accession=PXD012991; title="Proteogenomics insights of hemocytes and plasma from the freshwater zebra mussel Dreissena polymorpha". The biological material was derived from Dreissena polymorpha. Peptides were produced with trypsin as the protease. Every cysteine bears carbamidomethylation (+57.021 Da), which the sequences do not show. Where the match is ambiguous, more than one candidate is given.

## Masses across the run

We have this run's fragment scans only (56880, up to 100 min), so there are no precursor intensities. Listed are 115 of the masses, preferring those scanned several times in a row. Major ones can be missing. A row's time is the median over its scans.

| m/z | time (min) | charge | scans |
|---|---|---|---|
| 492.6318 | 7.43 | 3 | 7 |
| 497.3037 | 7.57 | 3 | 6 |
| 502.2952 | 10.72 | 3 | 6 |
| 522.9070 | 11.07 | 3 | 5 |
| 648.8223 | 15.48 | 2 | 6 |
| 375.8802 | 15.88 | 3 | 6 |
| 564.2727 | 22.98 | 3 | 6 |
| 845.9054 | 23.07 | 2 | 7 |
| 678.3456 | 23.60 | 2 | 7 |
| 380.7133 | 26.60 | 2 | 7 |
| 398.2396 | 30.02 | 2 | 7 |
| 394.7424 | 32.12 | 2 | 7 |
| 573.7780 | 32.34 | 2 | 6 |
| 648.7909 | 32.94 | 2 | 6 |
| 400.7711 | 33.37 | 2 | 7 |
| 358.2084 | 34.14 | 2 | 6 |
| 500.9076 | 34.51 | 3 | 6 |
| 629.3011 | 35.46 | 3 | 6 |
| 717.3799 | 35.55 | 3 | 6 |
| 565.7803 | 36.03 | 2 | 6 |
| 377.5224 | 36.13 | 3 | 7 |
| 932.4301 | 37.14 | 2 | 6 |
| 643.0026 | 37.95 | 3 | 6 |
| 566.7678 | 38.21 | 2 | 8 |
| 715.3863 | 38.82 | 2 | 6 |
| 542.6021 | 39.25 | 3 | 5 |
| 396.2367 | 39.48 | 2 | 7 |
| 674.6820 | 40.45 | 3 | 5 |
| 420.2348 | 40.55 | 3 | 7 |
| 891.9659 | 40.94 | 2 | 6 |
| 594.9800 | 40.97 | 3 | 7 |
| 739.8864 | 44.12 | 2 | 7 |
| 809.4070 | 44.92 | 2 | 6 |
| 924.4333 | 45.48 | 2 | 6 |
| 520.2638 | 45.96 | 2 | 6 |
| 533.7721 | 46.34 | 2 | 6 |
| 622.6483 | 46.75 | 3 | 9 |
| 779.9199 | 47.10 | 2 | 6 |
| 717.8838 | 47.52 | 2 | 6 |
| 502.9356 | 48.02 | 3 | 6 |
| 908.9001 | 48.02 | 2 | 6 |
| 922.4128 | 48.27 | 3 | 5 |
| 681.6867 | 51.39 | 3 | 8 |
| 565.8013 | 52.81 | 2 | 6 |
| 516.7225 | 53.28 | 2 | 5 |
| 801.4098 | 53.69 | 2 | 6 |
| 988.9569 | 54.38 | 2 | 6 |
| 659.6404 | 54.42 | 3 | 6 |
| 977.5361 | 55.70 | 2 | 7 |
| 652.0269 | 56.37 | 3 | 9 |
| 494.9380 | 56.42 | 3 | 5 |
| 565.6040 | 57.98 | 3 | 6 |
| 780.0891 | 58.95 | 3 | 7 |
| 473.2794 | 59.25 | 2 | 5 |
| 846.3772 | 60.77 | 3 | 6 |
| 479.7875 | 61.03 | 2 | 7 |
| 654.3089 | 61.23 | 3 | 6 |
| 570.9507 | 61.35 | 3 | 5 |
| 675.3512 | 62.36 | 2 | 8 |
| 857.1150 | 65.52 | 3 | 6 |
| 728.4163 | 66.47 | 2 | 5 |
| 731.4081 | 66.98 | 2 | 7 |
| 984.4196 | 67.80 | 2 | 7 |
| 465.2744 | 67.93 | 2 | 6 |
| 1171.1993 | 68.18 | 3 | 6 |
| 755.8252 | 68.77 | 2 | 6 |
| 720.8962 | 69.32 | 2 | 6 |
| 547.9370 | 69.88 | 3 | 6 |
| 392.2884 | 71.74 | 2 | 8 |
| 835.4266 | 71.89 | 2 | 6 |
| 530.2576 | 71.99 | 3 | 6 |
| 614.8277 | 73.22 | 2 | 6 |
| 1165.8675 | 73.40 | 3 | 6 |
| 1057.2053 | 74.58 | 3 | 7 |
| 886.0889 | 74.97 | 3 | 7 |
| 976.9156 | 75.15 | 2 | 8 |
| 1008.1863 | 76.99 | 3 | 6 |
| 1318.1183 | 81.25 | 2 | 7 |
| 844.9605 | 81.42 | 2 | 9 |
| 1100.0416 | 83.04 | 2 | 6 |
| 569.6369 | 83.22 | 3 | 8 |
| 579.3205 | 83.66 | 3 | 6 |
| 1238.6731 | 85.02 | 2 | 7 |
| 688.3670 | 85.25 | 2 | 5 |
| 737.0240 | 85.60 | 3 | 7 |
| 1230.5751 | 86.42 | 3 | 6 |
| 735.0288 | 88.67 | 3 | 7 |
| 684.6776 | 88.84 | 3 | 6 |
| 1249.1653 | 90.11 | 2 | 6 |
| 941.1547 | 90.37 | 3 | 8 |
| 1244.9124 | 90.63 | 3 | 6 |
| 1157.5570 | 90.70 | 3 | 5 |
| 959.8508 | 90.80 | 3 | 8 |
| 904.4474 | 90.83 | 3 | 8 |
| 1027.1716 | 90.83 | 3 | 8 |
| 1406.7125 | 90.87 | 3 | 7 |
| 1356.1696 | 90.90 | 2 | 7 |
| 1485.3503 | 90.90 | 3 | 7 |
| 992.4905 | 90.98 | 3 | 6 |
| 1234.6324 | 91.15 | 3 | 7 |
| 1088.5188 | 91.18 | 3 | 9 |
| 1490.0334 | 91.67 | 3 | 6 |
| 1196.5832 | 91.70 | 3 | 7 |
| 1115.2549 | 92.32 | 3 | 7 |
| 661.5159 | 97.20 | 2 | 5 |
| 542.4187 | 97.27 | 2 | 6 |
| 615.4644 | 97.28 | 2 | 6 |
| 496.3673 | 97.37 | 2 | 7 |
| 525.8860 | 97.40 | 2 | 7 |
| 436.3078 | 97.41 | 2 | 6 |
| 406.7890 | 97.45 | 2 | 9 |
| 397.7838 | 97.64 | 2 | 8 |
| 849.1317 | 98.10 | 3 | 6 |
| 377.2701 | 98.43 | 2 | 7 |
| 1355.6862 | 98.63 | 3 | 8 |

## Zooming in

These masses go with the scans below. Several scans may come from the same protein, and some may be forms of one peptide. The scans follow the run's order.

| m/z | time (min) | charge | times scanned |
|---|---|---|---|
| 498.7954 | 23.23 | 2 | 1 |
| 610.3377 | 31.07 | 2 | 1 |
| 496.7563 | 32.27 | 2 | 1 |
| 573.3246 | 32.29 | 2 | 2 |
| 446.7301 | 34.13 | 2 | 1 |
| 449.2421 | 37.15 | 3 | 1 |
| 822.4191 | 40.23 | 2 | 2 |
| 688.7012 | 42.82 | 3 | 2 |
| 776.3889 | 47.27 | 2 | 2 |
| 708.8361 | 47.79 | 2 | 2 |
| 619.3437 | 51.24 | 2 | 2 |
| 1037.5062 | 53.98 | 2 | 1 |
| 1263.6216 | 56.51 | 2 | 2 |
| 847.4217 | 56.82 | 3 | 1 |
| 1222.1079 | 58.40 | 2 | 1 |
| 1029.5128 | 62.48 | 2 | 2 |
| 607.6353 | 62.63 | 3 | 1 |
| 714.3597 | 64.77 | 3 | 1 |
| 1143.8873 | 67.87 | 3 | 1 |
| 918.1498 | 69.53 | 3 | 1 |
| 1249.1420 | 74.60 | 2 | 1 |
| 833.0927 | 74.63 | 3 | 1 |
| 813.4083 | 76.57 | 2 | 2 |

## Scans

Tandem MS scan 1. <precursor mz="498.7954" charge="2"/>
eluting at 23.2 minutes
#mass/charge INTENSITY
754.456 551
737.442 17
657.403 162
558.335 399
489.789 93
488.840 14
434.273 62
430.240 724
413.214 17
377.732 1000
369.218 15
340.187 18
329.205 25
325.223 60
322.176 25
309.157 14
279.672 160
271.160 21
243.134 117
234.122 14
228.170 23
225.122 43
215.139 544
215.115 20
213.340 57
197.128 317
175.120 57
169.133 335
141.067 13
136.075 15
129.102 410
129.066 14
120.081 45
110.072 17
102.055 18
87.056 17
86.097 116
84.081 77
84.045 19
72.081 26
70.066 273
Putative peptide: ELPVKPTGR
Confidence: 99%
From: Uncharacterized protein (DPMN_118122, A0A9D4JN80)
Matched peaks: imm(P) at 70.066, imm(V) at 72.081, imm(E-H2O) at 84.045, imm(K-NH3) at 84.081, imm(L/I) at 86.097, a(1) at 102.055, internal PV-CO at 169.133, y(1) at 175.120, internal PV at 197.128, y(2)-NH3 at 215.115, a(2) at 215.139, b(2)-H2O at 225.122, internal VK at 228.170, b(2) at 243.134, y(5)-NH3^2 at 271.160, y(5)^2 at 279.672, b(3)-H2O at 322.176, internal PVK at 325.223, y(6)^2 at 329.205, b(3) at 340.187, y(7)-NH3^2 at 369.218, y(7)^2 at 377.732, y(4)-NH3 at 413.214, y(4) at 430.240, y(8)^2 at 434.273, precursor-H2O^2 at 489.789, y(5) at 558.335, y(6) at 657.403, y(7) at 754.456

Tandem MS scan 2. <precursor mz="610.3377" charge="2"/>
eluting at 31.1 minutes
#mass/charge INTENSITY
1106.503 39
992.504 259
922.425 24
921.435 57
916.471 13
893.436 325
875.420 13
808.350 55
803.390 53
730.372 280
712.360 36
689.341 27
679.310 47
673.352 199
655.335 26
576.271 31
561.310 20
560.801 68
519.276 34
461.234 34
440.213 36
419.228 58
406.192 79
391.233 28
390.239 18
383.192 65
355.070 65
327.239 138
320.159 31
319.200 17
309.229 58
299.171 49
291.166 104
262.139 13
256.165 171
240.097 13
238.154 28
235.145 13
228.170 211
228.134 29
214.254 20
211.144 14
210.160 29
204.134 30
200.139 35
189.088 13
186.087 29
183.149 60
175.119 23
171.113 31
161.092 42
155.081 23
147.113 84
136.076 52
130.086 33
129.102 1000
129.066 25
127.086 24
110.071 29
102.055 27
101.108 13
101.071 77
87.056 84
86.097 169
Putative peptide: VKVYGPGLDSGK
Confidence: 99%
From: Uncharacterized protein (DPMN_118122, A0A9D4JN80)
Matched peaks: imm(L/I) at 86.097, imm(K) at 101.108, internal GP-CO at 127.086, y(1)-H2O at 129.102, y(1)-NH3 at 130.086, imm(Y) at 136.076, y(1) at 147.113, internal GP at 155.081, internal GL at 171.113, y(2) at 204.134, b(2)-H2O at 210.160, b(2)-NH3 at 211.144, b(2) at 228.170, y(3) at 291.166, b(3)-H2O at 309.229, internal VYG at 320.159, b(3) at 327.239, internal PGLD at 383.192, internal KVY at 391.233, y(4) at 406.192, y(5) at 519.276, y(11)^2 at 560.801, y(7)-H2O at 655.335, y(7) at 673.352, y(8)-H2O at 712.360, y(8) at 730.372, y(9)-H2O at 875.420, y(9) at 893.436, y(10) at 992.504

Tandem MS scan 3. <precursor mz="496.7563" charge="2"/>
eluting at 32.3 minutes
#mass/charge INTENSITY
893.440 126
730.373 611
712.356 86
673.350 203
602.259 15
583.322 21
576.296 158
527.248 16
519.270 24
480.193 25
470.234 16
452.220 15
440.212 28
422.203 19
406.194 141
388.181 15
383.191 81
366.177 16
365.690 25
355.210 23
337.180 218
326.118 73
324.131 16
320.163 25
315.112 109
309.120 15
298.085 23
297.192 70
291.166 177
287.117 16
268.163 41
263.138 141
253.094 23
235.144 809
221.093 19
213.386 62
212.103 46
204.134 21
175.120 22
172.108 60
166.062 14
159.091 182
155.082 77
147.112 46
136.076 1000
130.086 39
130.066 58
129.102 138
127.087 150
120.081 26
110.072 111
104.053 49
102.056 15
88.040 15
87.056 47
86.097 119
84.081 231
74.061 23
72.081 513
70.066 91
Against scan 2, the neutral mass is about 227.16 Da lighter. Shared peaks include scan 2's y(1), y(2), y(3), y(4), y(5), y(7), y(8) and y(9).
Putative peptide: VYGPGLDSGK
Confidence: 99%
From: Uncharacterized protein (DPMN_118122, A0A9D4JN80)
Matched peaks: imm(P) at 70.066, imm(V) at 72.081, imm(K-NH3) at 84.081, imm(L/I) at 86.097, imm(D) at 88.040, internal GP-CO at 127.087, y(1)-H2O at 129.102, y(1)-NH3 at 130.086, imm(Y) at 136.076, y(1) at 147.112, internal GP at 155.082, y(2) at 204.134, internal GPG at 212.103, internal YG at 221.093, a(2) at 235.144, b(2) at 263.138, internal PGL at 268.163, y(3) at 291.166, b(3) at 320.163, y(7)^2 at 337.180, y(8)^2 at 365.690, internal PGLD at 383.191, y(4)-H2O at 388.181, y(4) at 406.194, y(5) at 519.270, internal PGLDSG at 527.248, y(6) at 576.296, y(7) at 673.350, y(8)-H2O at 712.356, y(8) at 730.373, y(9) at 893.440

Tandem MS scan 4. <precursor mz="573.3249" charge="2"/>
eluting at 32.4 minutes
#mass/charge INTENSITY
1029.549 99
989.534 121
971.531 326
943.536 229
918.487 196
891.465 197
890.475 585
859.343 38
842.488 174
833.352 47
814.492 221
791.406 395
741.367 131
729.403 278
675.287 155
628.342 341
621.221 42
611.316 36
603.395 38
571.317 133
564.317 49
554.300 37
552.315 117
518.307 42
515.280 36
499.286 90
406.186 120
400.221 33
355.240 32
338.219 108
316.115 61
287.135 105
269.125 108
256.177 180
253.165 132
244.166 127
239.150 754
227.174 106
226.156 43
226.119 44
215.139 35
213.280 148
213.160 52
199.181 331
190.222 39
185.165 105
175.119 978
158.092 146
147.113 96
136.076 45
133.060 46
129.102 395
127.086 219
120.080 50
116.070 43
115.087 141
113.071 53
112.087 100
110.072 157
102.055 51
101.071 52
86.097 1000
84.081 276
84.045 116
Putative peptide: VRVYGPGLER
Confidence: 99%
From: Uncharacterized protein (DPMN_118122, A0A9D4JN80)
Matched peaks: imm(E-H2O) at 84.045, imm(L/I) at 86.097, imm(E) at 102.055, imm(R-NH3) at 112.087, imm(Y) at 136.076, y(1)-NH3 at 158.092, y(1) at 175.119, b(2)-NH3 at 239.150, b(2) at 256.177, y(2)-NH3 at 287.135, b(3)-NH3 at 338.219, b(3) at 355.240, y(3)-NH3 at 400.221, y(9)-NH3^2 at 515.280, b(4) at 518.307, y(5)-NH3 at 554.300, precursor-H2O^2 at 564.317, y(5) at 571.317, y(6)-NH3 at 611.316, y(6) at 628.342, b(7) at 729.403, y(7) at 791.406, a(8) at 814.492, b(8) at 842.488, y(8) at 890.475, a(9) at 943.536, b(9) at 971.531, y(9)-NH3 at 1029.549

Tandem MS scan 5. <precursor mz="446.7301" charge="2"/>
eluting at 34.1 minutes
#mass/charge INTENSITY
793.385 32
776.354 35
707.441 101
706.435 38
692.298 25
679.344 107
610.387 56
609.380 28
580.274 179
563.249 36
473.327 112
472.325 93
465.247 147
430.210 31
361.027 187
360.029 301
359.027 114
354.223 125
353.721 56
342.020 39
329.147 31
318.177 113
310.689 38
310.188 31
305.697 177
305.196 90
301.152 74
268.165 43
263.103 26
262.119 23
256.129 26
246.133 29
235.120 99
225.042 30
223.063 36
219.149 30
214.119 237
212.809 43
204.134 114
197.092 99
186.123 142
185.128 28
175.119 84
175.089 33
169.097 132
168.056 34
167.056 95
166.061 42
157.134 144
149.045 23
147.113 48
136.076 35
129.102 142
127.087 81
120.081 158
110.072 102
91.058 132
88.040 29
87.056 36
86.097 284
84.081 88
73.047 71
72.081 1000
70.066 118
Putative peptide: VNVDFNGK
Confidence: 99%
From: Uncharacterized protein (DPMN_118122, A0A9D4JN80)
Matched peaks: imm(V) at 72.081, imm(K-NH3) at 84.081, imm(N) at 87.056, imm(D) at 88.040, imm(F) at 120.081, y(1)-H2O at 129.102, y(1) at 147.113, a(2) at 186.123, b(2)-NH3 at 197.092, y(2) at 204.134, b(2) at 214.119, y(3)-NH3 at 301.152, y(3) at 318.177, internal NVD at 329.147, y(4) at 465.247, y(5)-NH3 at 563.249, y(5) at 580.274, y(6) at 679.344, y(7)-NH3 at 776.354, y(7) at 793.385

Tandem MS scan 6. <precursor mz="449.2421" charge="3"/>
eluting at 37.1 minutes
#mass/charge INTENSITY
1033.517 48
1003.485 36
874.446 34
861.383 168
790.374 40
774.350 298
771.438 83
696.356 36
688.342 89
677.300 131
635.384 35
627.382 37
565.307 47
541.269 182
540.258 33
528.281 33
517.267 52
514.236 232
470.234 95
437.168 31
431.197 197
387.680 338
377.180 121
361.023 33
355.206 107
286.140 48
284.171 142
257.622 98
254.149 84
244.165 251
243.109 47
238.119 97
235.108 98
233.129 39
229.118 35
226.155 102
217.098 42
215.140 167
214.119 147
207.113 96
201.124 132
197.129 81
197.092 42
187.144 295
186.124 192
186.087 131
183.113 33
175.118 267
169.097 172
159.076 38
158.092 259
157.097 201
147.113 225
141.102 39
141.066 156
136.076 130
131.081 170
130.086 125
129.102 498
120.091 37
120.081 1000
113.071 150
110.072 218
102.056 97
Compared with scan 5, this peptide measures about 453.26 Da heavier. Shared peaks include scan 5's b(2) and y(1). Shifted by that mass: scan 5's y(3) to 771.438 (y(7) here), y(5) to 1033.517 (y(9) here).
Putative peptide: VNVDFNGKEVPK
Confidence: 99%
From: Uncharacterized protein (DPMN_118122, A0A9D4JN80)
Matched peaks: imm(E) at 102.056, imm(F) at 120.081, y(1)-H2O at 129.102, y(1)-NH3 at 130.086, y(1) at 147.113, a(2) at 186.124, b(2)-NH3 at 197.092, b(2) at 214.119, y(2)-H2O at 226.155, y(2) at 244.165, y(9)^2 at 517.267, y(7) at 771.438, b(8) at 874.446, b(9) at 1003.485, y(9) at 1033.517
Looks chimeric with: NAGVEVSFADAHK (3+), giving b(2) at 186.087, b(3) at 243.109, y(2) at 284.171, y(3) at 355.206, y(4) at 470.234, y(5) at 541.269, y(6) at 688.342

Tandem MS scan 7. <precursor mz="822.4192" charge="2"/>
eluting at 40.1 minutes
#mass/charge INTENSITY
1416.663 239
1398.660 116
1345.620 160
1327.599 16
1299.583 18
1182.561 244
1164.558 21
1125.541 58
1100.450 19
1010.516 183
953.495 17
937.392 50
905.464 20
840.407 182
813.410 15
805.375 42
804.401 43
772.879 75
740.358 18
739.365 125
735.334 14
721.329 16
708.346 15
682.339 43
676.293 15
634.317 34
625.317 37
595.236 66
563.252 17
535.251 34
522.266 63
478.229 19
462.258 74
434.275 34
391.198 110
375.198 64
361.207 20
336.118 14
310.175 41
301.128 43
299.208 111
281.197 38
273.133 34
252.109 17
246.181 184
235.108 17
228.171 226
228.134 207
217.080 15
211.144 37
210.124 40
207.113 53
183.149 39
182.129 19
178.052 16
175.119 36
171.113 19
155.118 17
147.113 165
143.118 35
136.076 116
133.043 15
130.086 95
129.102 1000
Putative peptide: VKAYGDGLTGGYTDVK
Confidence: 99%
From: Uncharacterized protein (DPMN_118122, A0A9D4JN80)
Matched peaks: y(1)-H2O at 129.102, y(1)-NH3 at 130.086, imm(Y) at 136.076, internal GL-CO at 143.118, y(1) at 147.113, internal GL at 171.113, internal AY-CO at 207.113, b(2)-NH3 at 211.144, internal TD at 217.080, b(2) at 228.171, internal AY at 235.108, y(2) at 246.181, b(3)-H2O at 281.197, b(3) at 299.208, internal YGD at 336.118, y(3) at 361.207, y(4) at 462.258, y(5) at 625.317, b(6) at 634.317, y(6) at 682.339, y(7) at 739.365, b(15)-H2O^2 at 740.358, y(15)^2 at 772.879, precursor-H2O^2 at 813.410, y(8) at 840.407, b(9) at 905.464, y(9) at 953.495, y(10) at 1010.516, y(11) at 1125.541, b(12)-H2O at 1164.558, b(12) at 1182.561, y(13)-H2O at 1327.599, y(13) at 1345.620, b(14) at 1398.660, y(14) at 1416.663

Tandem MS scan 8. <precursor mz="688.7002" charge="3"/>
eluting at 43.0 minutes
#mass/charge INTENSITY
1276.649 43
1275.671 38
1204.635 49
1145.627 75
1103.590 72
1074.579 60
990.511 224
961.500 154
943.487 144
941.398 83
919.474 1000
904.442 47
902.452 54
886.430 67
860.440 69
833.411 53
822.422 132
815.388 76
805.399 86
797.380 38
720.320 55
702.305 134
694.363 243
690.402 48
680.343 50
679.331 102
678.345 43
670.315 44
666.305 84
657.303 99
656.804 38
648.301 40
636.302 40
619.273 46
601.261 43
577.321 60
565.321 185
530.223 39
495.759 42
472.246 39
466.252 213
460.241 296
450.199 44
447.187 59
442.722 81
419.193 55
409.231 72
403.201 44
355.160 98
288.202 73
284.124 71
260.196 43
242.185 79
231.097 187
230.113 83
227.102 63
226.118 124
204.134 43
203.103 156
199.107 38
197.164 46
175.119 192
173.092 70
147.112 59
Putative peptide: KIPEGYTATLAPQEVGPHR
Confidence: 99%
From: Uncharacterized protein (DPMN_118122, A0A9D4JN80)
Matched peaks: internal TA at 173.092, y(1) at 175.119, internal PE-CO at 199.107, internal PQ at 226.118, internal PE at 227.102, b(2) at 242.185, internal PEG at 284.124, internal PQE at 355.160, y(7)-NH3^2 at 403.201, y(3) at 409.231, internal PEGY at 447.187, y(8)^2 at 460.241, y(4) at 466.252, b(9)-H2O^2 at 472.246, y(9)^2 at 495.759, y(5) at 565.321, internal PEGYTA at 619.273, y(6) at 694.363, y(7)-NH3 at 805.399, y(7) at 822.422, b(8) at 860.440, y(8)-NH3 at 902.452, y(8) at 919.474, b(9)-H2O at 943.487, b(9) at 961.500, y(9) at 990.511, b(10) at 1074.579, y(10) at 1103.590, b(11) at 1145.627, y(11) at 1204.635, y(12) at 1275.671

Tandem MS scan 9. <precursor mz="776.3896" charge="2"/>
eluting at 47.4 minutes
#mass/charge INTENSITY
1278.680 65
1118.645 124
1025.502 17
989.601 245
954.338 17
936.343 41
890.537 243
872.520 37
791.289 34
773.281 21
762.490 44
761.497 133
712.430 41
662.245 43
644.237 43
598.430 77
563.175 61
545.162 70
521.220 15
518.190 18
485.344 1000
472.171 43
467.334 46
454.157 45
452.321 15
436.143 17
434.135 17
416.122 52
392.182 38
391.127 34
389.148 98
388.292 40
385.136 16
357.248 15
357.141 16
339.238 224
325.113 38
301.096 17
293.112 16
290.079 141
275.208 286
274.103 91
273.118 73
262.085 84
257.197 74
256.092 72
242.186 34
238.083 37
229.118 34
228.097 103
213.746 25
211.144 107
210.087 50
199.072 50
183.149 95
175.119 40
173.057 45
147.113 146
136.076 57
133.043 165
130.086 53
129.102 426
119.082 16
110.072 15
Putative peptide: DGTCEVEYIPIKK
Confidence: 99%
From: Uncharacterized protein (DPMN_118122, A0A9D4JN80)
Matched peaks: y(1)-H2O at 129.102, y(1)-NH3 at 130.086, imm(C(cam)) at 133.043, imm(Y) at 136.076, y(1) at 147.113, b(2) at 173.057, internal IP-CO at 183.149, internal IP at 211.144, internal EV at 229.118, internal IK at 242.186, b(3)-H2O at 256.092, y(2)-H2O at 257.197, internal TC at 262.085, b(3) at 274.103, y(2) at 275.208, internal CE at 290.079, internal EY at 293.112, internal PIK at 339.238, y(3) at 388.292, internal CEV at 389.148, internal TCE at 391.127, internal VEY at 392.182, b(4)-H2O at 416.122, b(4) at 434.135, internal IPIK at 452.321, y(4)-H2O at 467.334, y(4) at 485.344, internal CEVE at 518.190, b(5)-H2O at 545.162, b(5) at 563.175, y(5) at 598.430, b(6)-H2O at 644.237, b(6) at 662.245, y(6) at 761.497, b(7)-H2O at 773.281, b(7) at 791.289, y(7)-H2O at 872.520, y(7) at 890.537, b(8)-H2O at 936.343, y(8) at 989.601, y(9) at 1118.645, y(10) at 1278.680

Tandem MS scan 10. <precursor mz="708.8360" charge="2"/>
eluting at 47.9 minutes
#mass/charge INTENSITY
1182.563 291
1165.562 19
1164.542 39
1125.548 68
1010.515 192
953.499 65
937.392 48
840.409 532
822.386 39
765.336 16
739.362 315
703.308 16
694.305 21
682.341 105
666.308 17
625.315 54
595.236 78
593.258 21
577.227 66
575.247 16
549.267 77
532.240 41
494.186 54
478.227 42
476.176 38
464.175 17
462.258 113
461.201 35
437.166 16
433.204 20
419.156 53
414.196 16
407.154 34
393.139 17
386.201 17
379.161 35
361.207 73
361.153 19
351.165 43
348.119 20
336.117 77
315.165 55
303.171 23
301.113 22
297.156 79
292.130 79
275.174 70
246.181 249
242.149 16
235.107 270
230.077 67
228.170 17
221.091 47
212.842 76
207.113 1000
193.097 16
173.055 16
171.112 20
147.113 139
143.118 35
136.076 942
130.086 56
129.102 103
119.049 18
Relative to scan 7, the neutral mass is about 227.17 Da lighter. The peaks in common include scan 7's y(4), y(5), y(6), y(7), y(8), y(9), y(10) and y(11). Shifted by that mass: that scan's b(6) to 407.154 (b(4) here).
Putative peptide: AYGDGLTGGYTDVK
Confidence: 99%
From: Uncharacterized protein (DPMN_118122, A0A9D4JN80)
Matched peaks: y(1)-H2O at 129.102, y(1)-NH3 at 130.086, imm(Y) at 136.076, internal GL-CO at 143.118, y(1) at 147.113, internal GL at 171.112, internal GD at 173.055, internal YG-CO at 193.097, a(2) at 207.113, internal YG at 221.091, y(2)-H2O at 228.170, internal GDG at 230.077, b(2) at 235.107, y(2) at 246.181, b(3) at 292.130, internal YGD at 336.117, y(3) at 361.207, a(4) at 379.161, internal YGDG at 393.139, b(4) at 407.154, internal GYTD at 437.166, y(4) at 462.258, b(5) at 464.175, y(5) at 625.315, y(6) at 682.341, y(7) at 739.362, y(8) at 840.409, y(9) at 953.499, y(10) at 1010.515, y(11) at 1125.548, y(12)-H2O at 1164.542, y(12) at 1182.563

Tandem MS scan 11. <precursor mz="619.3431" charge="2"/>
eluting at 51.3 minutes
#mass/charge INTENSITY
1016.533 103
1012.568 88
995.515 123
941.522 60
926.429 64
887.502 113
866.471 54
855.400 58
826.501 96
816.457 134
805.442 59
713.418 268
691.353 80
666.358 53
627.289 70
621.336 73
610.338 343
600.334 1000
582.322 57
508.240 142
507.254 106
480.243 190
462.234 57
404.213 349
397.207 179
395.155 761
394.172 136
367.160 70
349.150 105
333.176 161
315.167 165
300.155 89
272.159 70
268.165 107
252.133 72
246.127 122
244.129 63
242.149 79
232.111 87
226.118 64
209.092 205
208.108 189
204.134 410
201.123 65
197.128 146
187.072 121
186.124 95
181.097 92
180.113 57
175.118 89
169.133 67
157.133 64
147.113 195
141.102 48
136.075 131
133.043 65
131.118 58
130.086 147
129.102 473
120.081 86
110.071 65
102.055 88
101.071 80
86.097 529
Putative peptide: QPADIIPVAEGK
Confidence: 99%
From: Uncharacterized protein (DPMN_118122, A0A9D4JN80)
Matched peaks: imm(L/I) at 86.097, a(1) at 101.071, imm(E) at 102.055, y(1)-H2O at 129.102, y(1)-NH3 at 130.086, y(1) at 147.113, internal PV-CO at 169.133, y(2)-H2O at 186.124, internal AD at 187.072, internal PV at 197.128, y(2) at 204.134, b(2)-H2O at 208.108, b(2)-NH3 at 209.092, b(2) at 226.118, internal PVA at 268.165, internal ADI at 300.155, y(3)-H2O at 315.167, y(3) at 333.176, b(4)-H2O at 394.172, b(4)-NH3 at 395.155, internal PADI at 397.207, y(4) at 404.213, b(5)-H2O at 507.254, b(5)-NH3 at 508.240, y(6)-H2O at 582.322, y(6) at 600.334, precursor-H2O^2 at 610.338, y(7) at 713.418, b(8)-H2O at 816.457, y(8) at 826.501, b(9)-H2O at 887.502, y(9) at 941.522, y(10) at 1012.568, b(10)-H2O at 1016.533

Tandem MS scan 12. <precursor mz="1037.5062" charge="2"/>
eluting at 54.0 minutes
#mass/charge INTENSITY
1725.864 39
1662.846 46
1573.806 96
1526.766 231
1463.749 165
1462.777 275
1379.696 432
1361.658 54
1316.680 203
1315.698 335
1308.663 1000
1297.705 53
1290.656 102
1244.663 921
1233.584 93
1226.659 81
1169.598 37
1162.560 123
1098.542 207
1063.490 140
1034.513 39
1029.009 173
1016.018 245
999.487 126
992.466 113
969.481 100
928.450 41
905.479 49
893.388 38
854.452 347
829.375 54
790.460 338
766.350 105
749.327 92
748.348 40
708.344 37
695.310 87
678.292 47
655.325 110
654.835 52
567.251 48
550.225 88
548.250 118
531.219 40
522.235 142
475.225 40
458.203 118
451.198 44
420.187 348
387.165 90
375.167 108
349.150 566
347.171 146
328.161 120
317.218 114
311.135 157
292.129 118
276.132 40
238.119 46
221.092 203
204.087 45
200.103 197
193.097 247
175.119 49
Putative peptide: GYQAQFAPLEDGPHM(ox)VAVK
Confidence: 99%
From: Uncharacterized protein (DPMN_118122, A0A9D4JN80)
Matched peaks: a(2) at 193.097, internal QA at 200.103, b(2) at 221.092, internal QF at 276.132, internal YQ at 292.129, y(3) at 317.218, internal QAQ at 328.161, internal AQF at 347.171, b(3) at 349.150, b(4) at 420.187, b(5)-NH3 at 531.219, b(5) at 548.250, y(12)^2 at 654.835, b(6)-NH3 at 678.292, b(6) at 695.310, b(7)-H2O at 748.348, b(7)-NH3 at 749.327, b(7) at 766.350, y(8)-CH4SO at 790.460, y(8) at 854.452, y(9)-CH4SO at 905.479, y(9) at 969.481, y(12)-CH4SO at 1244.663, y(12)-H2O at 1290.656, y(12) at 1308.663, y(13)-CH4SO at 1315.698, y(13) at 1379.696, y(14) at 1526.766, y(16) at 1725.864

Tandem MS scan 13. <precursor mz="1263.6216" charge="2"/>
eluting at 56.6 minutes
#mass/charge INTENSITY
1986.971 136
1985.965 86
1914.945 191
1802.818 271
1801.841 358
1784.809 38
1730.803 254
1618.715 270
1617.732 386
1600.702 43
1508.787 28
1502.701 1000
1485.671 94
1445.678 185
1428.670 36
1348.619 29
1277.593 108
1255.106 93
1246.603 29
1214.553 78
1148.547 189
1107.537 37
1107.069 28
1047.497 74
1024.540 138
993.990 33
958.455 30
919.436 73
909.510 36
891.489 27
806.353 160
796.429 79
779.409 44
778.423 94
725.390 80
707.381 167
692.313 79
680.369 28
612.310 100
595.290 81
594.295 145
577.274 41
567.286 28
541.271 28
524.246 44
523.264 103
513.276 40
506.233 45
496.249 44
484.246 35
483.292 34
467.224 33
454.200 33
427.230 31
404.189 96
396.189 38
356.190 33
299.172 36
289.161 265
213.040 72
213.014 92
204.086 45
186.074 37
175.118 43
Putative peptide: GAGQGGLALAIDGPAETQINCKDNR
Confidence: 99%
From: Uncharacterized protein (DPMN_118122, A0A9D4JN80)
Matched peaks: y(1) at 175.118, y(2) at 289.161, internal GGLA at 299.172, internal QIN at 356.190, y(3) at 404.189, a(7) at 513.276, b(7)-H2O at 523.264, b(7)-NH3 at 524.246, b(7) at 541.271, b(8)-H2O at 594.295, b(8)-NH3 at 595.290, b(8) at 612.310, y(5) at 692.313, b(9)-H2O at 707.381, b(9) at 725.390, b(10)-H2O at 778.423, b(10)-NH3 at 779.409, b(10) at 796.429, y(6) at 806.353, b(11)-H2O at 891.489, b(11) at 909.510, y(7) at 919.436, b(12) at 1024.540, y(8) at 1047.497, y(21)^2 at 1107.069, y(9) at 1148.547, precursor-NH3^2 at 1255.106, y(10) at 1277.593, y(11) at 1348.619, y(12)-NH3 at 1428.670, y(12) at 1445.678, y(13)-NH3 at 1485.671, y(13) at 1502.701, y(14)-NH3 at 1600.702, y(14) at 1617.732, y(15) at 1730.803, y(16)-NH3 at 1784.809, y(16) at 1801.841, y(17) at 1914.945, y(18) at 1985.965, y(18)+i at 1986.971

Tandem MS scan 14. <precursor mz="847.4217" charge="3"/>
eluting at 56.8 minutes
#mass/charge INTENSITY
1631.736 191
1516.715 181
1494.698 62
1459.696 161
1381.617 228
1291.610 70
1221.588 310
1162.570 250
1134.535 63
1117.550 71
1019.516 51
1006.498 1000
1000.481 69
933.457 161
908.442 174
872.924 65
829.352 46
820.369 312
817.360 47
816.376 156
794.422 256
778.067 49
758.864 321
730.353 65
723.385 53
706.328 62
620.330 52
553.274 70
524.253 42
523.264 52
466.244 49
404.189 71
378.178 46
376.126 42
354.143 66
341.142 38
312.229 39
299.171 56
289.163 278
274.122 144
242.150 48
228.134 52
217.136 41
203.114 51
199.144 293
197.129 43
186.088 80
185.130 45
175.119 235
Compared with scan 13, this peptide measures about 14.01 Da heavier. The peaks in common include that scan's y(1), y(2) and y(3). Shifted by that mass: that scan's y(5) to 706.328, y(6) to 820.369, y(7) to 933.457, y(9) to 1162.570, y(10) to 1291.610.
Putative peptide: GAGQGGLALAIDGPAETQINCK(me)DNR
Confidence: 75%
Other candidates: GAGQGGLALAIDGPAETQINCKD(me)NR (15%)
From: Uncharacterized protein (DPMN_118122, A0A9D4JN80)
Matched peaks, taking the likeliest candidate: y(1) at 175.119, internal LA at 185.130, b(3) at 186.088, internal IN at 228.134, internal QI at 242.150, y(2) at 289.163, internal GGLA at 299.171, b(5)-NH3 at 354.143, y(3) at 404.189, b(7)-H2O at 523.264, b(7)-NH3 at 524.253, y(5) at 706.328, y(12)^2 at 730.353, y(13)^2 at 758.864, y(14)^2 at 816.376, y(6) at 820.369, y(15)^2 at 872.924, y(16)^2 at 908.442, y(7) at 933.457, y(18)^2 at 1000.481, b(23)-H2O^2 at 1117.550, y(9) at 1162.570, y(10) at 1291.610, y(12) at 1459.696, y(13) at 1516.715, y(14) at 1631.736

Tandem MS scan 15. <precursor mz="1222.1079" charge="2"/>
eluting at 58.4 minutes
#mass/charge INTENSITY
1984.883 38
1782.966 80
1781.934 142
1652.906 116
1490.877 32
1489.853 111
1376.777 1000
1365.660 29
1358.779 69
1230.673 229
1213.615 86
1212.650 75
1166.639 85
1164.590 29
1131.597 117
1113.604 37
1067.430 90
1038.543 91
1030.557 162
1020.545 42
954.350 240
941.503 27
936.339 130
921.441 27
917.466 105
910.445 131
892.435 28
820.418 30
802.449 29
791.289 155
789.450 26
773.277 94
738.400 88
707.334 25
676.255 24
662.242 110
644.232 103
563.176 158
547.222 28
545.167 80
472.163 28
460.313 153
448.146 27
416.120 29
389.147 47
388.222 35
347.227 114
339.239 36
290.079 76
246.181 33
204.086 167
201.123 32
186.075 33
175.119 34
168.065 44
Against scan 9, the neutral mass is about 891.44 Da heavier. Recurring here: that scan's b(5), b(6) and b(7). Moved by the same mass: that scan's y(1) to 1038.543 (y(9) here), y(2) to 1166.639 (y(10) here), y(4) to 1376.777 (y(12) here), y(5) to 1489.853 (y(13) here), y(6) to 1652.906 (y(14) here).
Putative peptide: DGTCEVEYIPIKKGDYDITVK
Confidence: 99%
From: Uncharacterized protein (DPMN_118122, A0A9D4JN80)
Matched peaks: internal TV at 201.123, y(2) at 246.181, internal CE at 290.079, internal PIK at 339.239, y(3) at 347.227, internal CEV at 389.147, b(4)-H2O at 416.120, internal GTCE at 448.146, y(4) at 460.313, b(5)-H2O at 545.167, b(5) at 563.176, b(6)-H2O at 644.232, b(6) at 662.242, y(6) at 738.400, b(7)-H2O at 773.277, b(7) at 791.289, y(8)-H2O at 892.435, y(8) at 910.445, b(8)-H2O at 936.339, b(8) at 954.350, y(9)-H2O at 1020.545, y(9) at 1038.543, b(9) at 1067.430, y(20)^2 at 1164.590, y(10) at 1166.639, y(12)-H2O at 1358.779, y(12) at 1376.777, y(13) at 1489.853, y(14) at 1652.906

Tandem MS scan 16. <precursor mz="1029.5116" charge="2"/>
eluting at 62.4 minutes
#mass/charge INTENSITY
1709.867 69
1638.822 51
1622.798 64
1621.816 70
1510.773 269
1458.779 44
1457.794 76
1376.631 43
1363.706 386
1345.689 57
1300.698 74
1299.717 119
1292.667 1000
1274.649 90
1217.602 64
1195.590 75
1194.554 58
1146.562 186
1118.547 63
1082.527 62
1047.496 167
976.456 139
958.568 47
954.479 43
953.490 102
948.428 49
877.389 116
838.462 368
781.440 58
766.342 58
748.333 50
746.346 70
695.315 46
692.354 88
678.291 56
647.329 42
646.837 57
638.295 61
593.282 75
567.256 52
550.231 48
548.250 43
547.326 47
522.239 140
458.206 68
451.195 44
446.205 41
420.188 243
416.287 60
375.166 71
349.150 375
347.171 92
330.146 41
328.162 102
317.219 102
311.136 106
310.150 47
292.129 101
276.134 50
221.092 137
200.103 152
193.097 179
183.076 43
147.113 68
Against scan 12, the neutral mass is about 15.99 Da lighter. Shared peaks include that scan's b(2), b(3), b(4), b(5), b(6) and y(3). Moved by the same mass, divided by the ion's charge: that scan's y(8) to 838.462, y(9) to 953.490, y(12) to 1292.667, y(12)^2 to 646.837, y(13) to 1363.706.
Putative peptide: GYQAQFAPLEDGPHMVAVK
Confidence: 99%
From: Uncharacterized protein (DPMN_118122, A0A9D4JN80)
Matched peaks: y(1) at 147.113, a(2) at 193.097, internal QA at 200.103, b(2) at 221.092, internal QF at 276.134, internal YQ at 292.129, y(3) at 317.219, internal QAQ at 328.162, internal AQF at 347.171, b(3) at 349.150, y(4) at 416.287, b(4) at 420.188, y(5) at 547.326, b(5) at 548.250, y(12)^2 at 646.837, b(6)-NH3 at 678.291, b(6) at 695.315, y(7) at 781.440, y(8) at 838.462, y(9) at 953.490, y(10) at 1082.527, y(12)-H2O at 1274.649, y(12) at 1292.667, y(13)-H2O at 1345.689, y(13) at 1363.706, y(14) at 1510.773, y(15)-NH3 at 1621.816, y(15) at 1638.822, y(16) at 1709.867

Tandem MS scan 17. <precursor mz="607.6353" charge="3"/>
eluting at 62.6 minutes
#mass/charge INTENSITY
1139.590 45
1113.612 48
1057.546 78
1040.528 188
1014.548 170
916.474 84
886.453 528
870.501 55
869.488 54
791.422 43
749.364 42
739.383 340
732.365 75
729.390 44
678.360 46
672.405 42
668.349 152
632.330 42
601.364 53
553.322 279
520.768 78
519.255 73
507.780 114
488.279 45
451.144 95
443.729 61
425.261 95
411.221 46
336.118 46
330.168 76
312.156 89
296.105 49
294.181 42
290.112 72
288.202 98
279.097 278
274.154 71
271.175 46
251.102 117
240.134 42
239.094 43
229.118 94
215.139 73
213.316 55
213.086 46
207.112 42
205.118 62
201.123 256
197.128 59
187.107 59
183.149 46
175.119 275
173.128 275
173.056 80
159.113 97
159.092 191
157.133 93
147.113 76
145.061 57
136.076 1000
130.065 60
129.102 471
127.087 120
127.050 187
Putative peptide: unknown

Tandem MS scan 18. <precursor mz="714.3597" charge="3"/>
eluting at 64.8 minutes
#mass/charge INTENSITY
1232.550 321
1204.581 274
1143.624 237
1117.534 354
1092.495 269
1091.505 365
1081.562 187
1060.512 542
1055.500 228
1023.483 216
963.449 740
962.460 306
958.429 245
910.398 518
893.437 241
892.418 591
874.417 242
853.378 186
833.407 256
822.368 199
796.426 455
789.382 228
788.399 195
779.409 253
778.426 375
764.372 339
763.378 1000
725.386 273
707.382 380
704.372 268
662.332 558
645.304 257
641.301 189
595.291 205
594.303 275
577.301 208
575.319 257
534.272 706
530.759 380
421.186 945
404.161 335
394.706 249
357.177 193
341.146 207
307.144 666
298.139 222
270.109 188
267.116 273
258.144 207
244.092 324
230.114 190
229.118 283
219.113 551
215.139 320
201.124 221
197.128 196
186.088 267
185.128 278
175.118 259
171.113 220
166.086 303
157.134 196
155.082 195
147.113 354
Compared with scan 13, the neutral mass is about 385.17 Da lighter. The peaks in common include scan 13's b(9) and b(10). Shifted by that mass: scan 13's y(5) to 307.144 (y(2) here), y(6) to 421.186 (y(3) here), y(7) to 534.272 (y(4) here), y(8) to 662.332 (y(5) here), y(9) to 763.378 (y(6) here).
Putative peptide: GAGQGGLALAIDGPAETQINCK
Confidence: 99%
From: Uncharacterized protein (DPMN_118122, A0A9D4JN80)
Matched peaks: y(1) at 147.113, internal GP at 155.082, internal LA-CO at 157.134, internal GL at 171.113, internal LA at 185.128, b(3) at 186.088, internal ID-CO at 201.124, internal ID at 229.118, internal TQ at 230.114, internal DGP at 270.109, internal PAE at 298.139, y(2) at 307.144, internal DGPA at 341.146, internal AIDG at 357.177, y(3)-NH3 at 404.161, y(3) at 421.186, y(9)^2 at 530.759, y(4) at 534.272, b(8)-H2O at 594.303, b(8)-NH3 at 595.291, y(5)-NH3 at 645.304, y(5) at 662.332, b(9)-H2O at 707.382, b(9) at 725.386, y(6) at 763.378, b(10)-H2O at 778.426, b(10)-NH3 at 779.409, b(10) at 796.426, y(7)-H2O at 874.417, y(7) at 892.418, y(8) at 963.449, y(9) at 1060.512, b(13) at 1081.562, y(10) at 1117.534, y(11) at 1232.550

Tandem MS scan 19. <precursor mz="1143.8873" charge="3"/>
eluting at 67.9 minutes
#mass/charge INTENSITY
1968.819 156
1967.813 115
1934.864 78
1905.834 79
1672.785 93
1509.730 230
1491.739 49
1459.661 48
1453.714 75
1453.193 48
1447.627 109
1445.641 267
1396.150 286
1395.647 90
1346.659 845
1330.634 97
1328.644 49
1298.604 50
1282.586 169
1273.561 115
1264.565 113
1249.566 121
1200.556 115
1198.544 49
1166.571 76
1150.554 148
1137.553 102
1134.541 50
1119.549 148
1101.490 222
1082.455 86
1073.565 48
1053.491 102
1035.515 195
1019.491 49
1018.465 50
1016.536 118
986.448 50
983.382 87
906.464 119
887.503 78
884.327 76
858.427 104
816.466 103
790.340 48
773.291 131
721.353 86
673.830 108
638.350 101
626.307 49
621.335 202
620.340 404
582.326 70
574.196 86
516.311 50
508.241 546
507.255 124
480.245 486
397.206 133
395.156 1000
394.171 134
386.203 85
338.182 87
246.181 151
Putative peptide: QPADIIPVAEGKFECTYYPVDEGKCTVDVK at M+1
Confidence: 90%
From: Uncharacterized protein (DPMN_118122, A0A9D4JN80)
Matched peaks: y(2) at 246.181, internal AEGK at 386.203, b(4)-H2O at 394.171, b(4)-NH3 at 395.156, internal PADI at 397.206, b(5)-H2O at 507.255, b(5)-NH3 at 508.241, internal PVAEGK at 582.326, b(6)-H2O at 620.340, b(6) at 638.350, y(12)^2 at 673.830, y(6) at 721.353, b(8)-H2O at 816.466, b(9)-H2O at 887.503, y(8) at 906.464, b(10)-H2O at 1016.536, y(9) at 1035.515, b(11)-H2O at 1073.565, precursor-H2O^3 at 1137.553, y(12)-H2O at 1328.644, y(12) at 1346.659, y(24)^2 at 1396.150, y(13) at 1509.730, y(14) at 1672.785

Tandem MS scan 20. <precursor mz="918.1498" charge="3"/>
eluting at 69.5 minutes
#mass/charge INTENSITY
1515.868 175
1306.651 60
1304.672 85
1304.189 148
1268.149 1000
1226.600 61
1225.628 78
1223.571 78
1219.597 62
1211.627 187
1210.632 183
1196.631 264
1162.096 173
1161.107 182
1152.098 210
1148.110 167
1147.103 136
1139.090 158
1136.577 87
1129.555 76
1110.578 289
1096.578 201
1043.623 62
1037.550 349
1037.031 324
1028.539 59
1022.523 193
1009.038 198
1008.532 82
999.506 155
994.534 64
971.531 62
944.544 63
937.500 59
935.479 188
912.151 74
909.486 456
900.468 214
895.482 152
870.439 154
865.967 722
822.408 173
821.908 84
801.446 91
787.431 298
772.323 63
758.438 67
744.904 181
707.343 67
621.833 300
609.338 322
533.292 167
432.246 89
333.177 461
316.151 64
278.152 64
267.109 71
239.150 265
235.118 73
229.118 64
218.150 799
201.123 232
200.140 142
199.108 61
Putative peptide: VRVYGPGLERDVFLESPTGFTVDAK
Confidence: 99%
From: Uncharacterized protein (DPMN_118122, A0A9D4JN80)
Matched peaks: internal PT at 199.108, y(2)-H2O at 200.140, y(2)-NH3 at 201.123, y(2) at 218.150, b(2)-NH3 at 239.150, y(3)-NH3 at 316.151, y(3) at 333.177, y(4) at 432.246, y(5) at 533.292, b(11)^2 at 621.833, b(13)^2 at 744.904, b(14)^2 at 801.446, b(15)^2 at 865.967, b(16)-H2O^2 at 900.468, b(16)^2 at 909.486, precursor-H2O^3 at 912.151, y(9) at 935.479, b(9) at 971.531, b(18)^2 at 1008.532, y(10) at 1022.523, b(19)-NH3^2 at 1028.539, b(20)^2 at 1110.578, b(21)-H2O^2 at 1152.098, b(21)^2 at 1161.107, b(22)^2 at 1210.632, b(11)-NH3 at 1225.628, b(23)^2 at 1268.149

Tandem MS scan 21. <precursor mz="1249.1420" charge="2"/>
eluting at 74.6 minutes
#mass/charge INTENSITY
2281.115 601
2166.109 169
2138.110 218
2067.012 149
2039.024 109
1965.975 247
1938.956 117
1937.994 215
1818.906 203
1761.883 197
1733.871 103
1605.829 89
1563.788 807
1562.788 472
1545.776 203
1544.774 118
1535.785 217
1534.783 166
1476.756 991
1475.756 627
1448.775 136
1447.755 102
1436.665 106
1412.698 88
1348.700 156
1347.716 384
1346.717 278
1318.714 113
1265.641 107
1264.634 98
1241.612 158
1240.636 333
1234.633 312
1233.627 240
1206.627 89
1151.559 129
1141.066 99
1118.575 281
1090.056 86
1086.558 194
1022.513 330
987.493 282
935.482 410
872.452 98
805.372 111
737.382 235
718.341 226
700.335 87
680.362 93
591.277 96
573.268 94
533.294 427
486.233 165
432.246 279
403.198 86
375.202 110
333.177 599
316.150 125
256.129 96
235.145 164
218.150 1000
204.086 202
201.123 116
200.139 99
Compared with scan 20, the neutral mass is about 255.16 Da lighter. Shared peaks include scan 20's y(2), y(3), y(4), y(5), y(9) and y(10).
Putative peptide: VYGPGLERDVFLESPTGFTVDAK
Confidence: 90%
From: Uncharacterized protein (DPMN_118122, A0A9D4JN80)
Matched peaks: y(2)-H2O at 200.139, y(2)-NH3 at 201.123, y(2) at 218.150, a(2) at 235.145, internal PTG at 256.129, y(3)-NH3 at 316.150, y(3) at 333.177, internal PTGF at 403.198, y(4) at 432.246, y(5) at 533.294, y(6) at 680.362, y(7) at 737.382, y(9) at 935.482, b(9) at 987.493, y(10) at 1022.513, b(10) at 1086.558, y(11) at 1151.559, b(11) at 1233.627, b(11)+i at 1234.633, y(12) at 1264.634, y(12)+i at 1265.641, a(12) at 1318.714, b(12) at 1346.717, b(12)+i at 1347.716, a(13) at 1447.755, b(13) at 1475.756, b(13)+i at 1476.756, a(14) at 1534.783, a(14)+i at 1535.785, b(14)-H2O at 1544.774, b(14)-H2O+i at 1545.776, b(14) at 1562.788, b(14)+i at 1563.788

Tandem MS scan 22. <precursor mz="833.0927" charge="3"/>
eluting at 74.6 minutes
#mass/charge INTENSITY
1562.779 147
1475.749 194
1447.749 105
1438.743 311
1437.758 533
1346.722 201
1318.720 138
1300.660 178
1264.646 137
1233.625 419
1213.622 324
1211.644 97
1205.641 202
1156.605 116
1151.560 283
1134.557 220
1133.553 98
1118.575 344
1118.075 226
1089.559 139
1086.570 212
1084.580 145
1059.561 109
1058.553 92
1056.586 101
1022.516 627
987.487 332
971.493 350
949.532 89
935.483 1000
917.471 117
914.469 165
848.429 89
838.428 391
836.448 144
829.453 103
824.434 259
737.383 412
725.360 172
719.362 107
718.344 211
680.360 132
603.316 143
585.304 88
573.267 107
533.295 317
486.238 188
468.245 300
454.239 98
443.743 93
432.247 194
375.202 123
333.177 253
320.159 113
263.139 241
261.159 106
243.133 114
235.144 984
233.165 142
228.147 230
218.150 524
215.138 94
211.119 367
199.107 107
The same neutral mass as scan 21, at another charge and at about the same time. Recurring here: that scan's y(4), y(5), y(6), y(7), y(9), y(10), y(11) and y(12).
Putative peptide: VYGPGLERDVFLESPTGFTVDAK
Confidence: 99%
From: Uncharacterized protein (DPMN_118122, A0A9D4JN80)
Matched peaks: internal PT at 199.107, internal LE-CO at 215.138, y(2) at 218.150, internal FL-CO at 233.165, a(2) at 235.144, internal LE at 243.133, internal FL at 261.159, b(2) at 263.139, b(3) at 320.159, y(3) at 333.177, y(4) at 432.247, y(9)^2 at 468.245, y(5) at 533.295, internal PTGFTV at 603.316, y(6) at 680.360, y(7)-H2O at 719.362, y(7) at 737.383, y(8) at 838.428, y(9)-H2O at 917.471, y(9) at 935.483, b(9) at 987.487, y(10) at 1022.516, b(10) at 1086.570, y(20)^2 at 1089.559, y(21)^2 at 1118.075, y(21)^2+i at 1118.575, y(11)-H2O at 1133.553, y(11) at 1151.560, b(11) at 1233.625, y(12) at 1264.646, a(12) at 1318.720, b(12) at 1346.722, b(13) at 1475.749, b(14) at 1562.779

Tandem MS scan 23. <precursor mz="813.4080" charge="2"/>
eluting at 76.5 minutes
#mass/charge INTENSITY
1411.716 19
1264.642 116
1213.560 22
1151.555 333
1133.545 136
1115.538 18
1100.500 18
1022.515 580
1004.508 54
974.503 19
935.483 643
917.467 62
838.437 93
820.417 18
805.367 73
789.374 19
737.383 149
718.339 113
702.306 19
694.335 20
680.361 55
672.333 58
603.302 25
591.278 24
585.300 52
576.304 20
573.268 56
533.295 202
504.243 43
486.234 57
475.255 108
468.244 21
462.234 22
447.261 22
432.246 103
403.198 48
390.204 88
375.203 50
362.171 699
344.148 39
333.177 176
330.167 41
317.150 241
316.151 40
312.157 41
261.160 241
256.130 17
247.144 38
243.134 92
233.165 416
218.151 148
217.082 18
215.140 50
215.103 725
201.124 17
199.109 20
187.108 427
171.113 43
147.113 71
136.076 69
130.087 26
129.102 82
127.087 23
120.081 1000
Against scan 22, this peptide measures about 871.45 Da lighter. The peaks in common include that scan's y(6), y(7), y(8), y(9), y(9)^2, y(10), y(11) and y(12). Moved by the same mass: that scan's b(11) to 362.171 (b(3) here), b(12) to 475.255 (b(4) here).
Putative peptide: DVFLESPTGFTVDAK
Confidence: 99%
From: Uncharacterized protein (DPMN_118122, A0A9D4JN80)
Matched peaks: imm(F) at 120.081, y(1)-H2O at 129.102, y(1)-NH3 at 130.087, y(1) at 147.113, internal PT-CO at 171.113, a(2) at 187.108, internal PT at 199.109, y(2)-NH3 at 201.124, b(2) at 215.103, internal LE-CO at 215.140, internal ES at 217.082, y(2) at 218.151, internal FL-CO at 233.165, internal LE at 243.134, internal VF at 247.144, internal PTG at 256.130, internal FL at 261.160, internal LES-H2O at 312.157, y(3)-NH3 at 316.151, internal LES at 330.167, y(3) at 333.177, b(3) at 362.171, internal FLE at 390.204, internal PTGF at 403.198, y(4) at 432.246, a(4) at 447.261, y(9)^2 at 468.244, b(4) at 475.255, internal PTGFT at 504.243, y(5) at 533.295, y(6) at 680.361, y(7) at 737.383, y(8)-H2O at 820.417, y(8) at 838.437, y(9)-H2O at 917.467, y(9) at 935.483, y(10)-H2O at 1004.508, y(10) at 1022.515, y(11)-H2O at 1133.545, y(11) at 1151.555, y(12) at 1264.642, y(13) at 1411.716

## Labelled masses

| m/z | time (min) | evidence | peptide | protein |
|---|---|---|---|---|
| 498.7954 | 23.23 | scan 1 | ELPVKPTGR | Uncharacterized protein (A0A9D4JN80) |
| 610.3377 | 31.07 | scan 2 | VKVYGPGLDSGK | Uncharacterized protein (A0A9D4JN80) |
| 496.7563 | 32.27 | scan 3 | VYGPGLDSGK | Uncharacterized protein (A0A9D4JN80) |
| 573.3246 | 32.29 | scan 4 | VRVYGPGLER | Uncharacterized protein (A0A9D4JN80) |
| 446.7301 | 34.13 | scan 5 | VNVDFNGK | Uncharacterized protein (A0A9D4JN80) |
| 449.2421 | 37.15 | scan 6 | VNVDFNGKEVPK | Uncharacterized protein (A0A9D4JN80) |
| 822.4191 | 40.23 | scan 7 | VKAYGDGLTGGYTDVK | Uncharacterized protein (A0A9D4JN80) |
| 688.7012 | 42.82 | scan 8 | KIPEGYTATLAPQEVGPHR | Uncharacterized protein (A0A9D4JN80) |
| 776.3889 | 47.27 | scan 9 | DGTCEVEYIPIKK | Uncharacterized protein (A0A9D4JN80) |
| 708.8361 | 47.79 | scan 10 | AYGDGLTGGYTDVK | Uncharacterized protein (A0A9D4JN80) |
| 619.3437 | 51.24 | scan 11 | QPADIIPVAEGK | Uncharacterized protein (A0A9D4JN80) |
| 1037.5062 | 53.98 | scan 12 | GYQAQFAPLEDGPHM(ox)VAVK | Uncharacterized protein (A0A9D4JN80) |
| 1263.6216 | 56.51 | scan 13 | GAGQGGLALAIDGPAETQINCKDNR | Uncharacterized protein (A0A9D4JN80) |
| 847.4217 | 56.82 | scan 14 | GAGQGGLALAIDGPAETQINCK(me)DNR (site uncertain) | Uncharacterized protein (A0A9D4JN80) |
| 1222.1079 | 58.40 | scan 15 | DGTCEVEYIPIKKGDYDITVK | Uncharacterized protein (A0A9D4JN80) |
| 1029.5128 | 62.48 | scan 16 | GYQAQFAPLEDGPHMVAVK | Uncharacterized protein (A0A9D4JN80) |
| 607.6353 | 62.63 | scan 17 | unlabelled | - |
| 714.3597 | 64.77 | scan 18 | GAGQGGLALAIDGPAETQINCK | Uncharacterized protein (A0A9D4JN80) |
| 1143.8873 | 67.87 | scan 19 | QPADIIPVAEGKFECTYYPVDEGKCTVDVK at M+1 | Uncharacterized protein (A0A9D4JN80) |
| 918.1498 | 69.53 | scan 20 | VRVYGPGLERDVFLESPTGFTVDAK | Uncharacterized protein (A0A9D4JN80) |
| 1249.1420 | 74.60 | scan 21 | VYGPGLERDVFLESPTGFTVDAK | Uncharacterized protein (A0A9D4JN80) |
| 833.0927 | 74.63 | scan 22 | VYGPGLERDVFLESPTGFTVDAK | Uncharacterized protein (A0A9D4JN80) |
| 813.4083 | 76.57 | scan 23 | DVFLESPTGFTVDAK | Uncharacterized protein (A0A9D4JN80) |

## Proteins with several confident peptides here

- Scans 1, 2, 3, 4, 5, 6, 7, 8, 9, 10, 11, 12, 13, 14, 15, 16, 18, 19, 20, 21, 22 and 23: 19 peptides of Uncharacterized protein (DPMN_118122, A0A9D4JN80). These scans cover residues 2250-2280, 2340-2367, 2392-2403, 2488-2512, 2587-2602, 2611-2656 and 2724-2753 of its 3838 residues.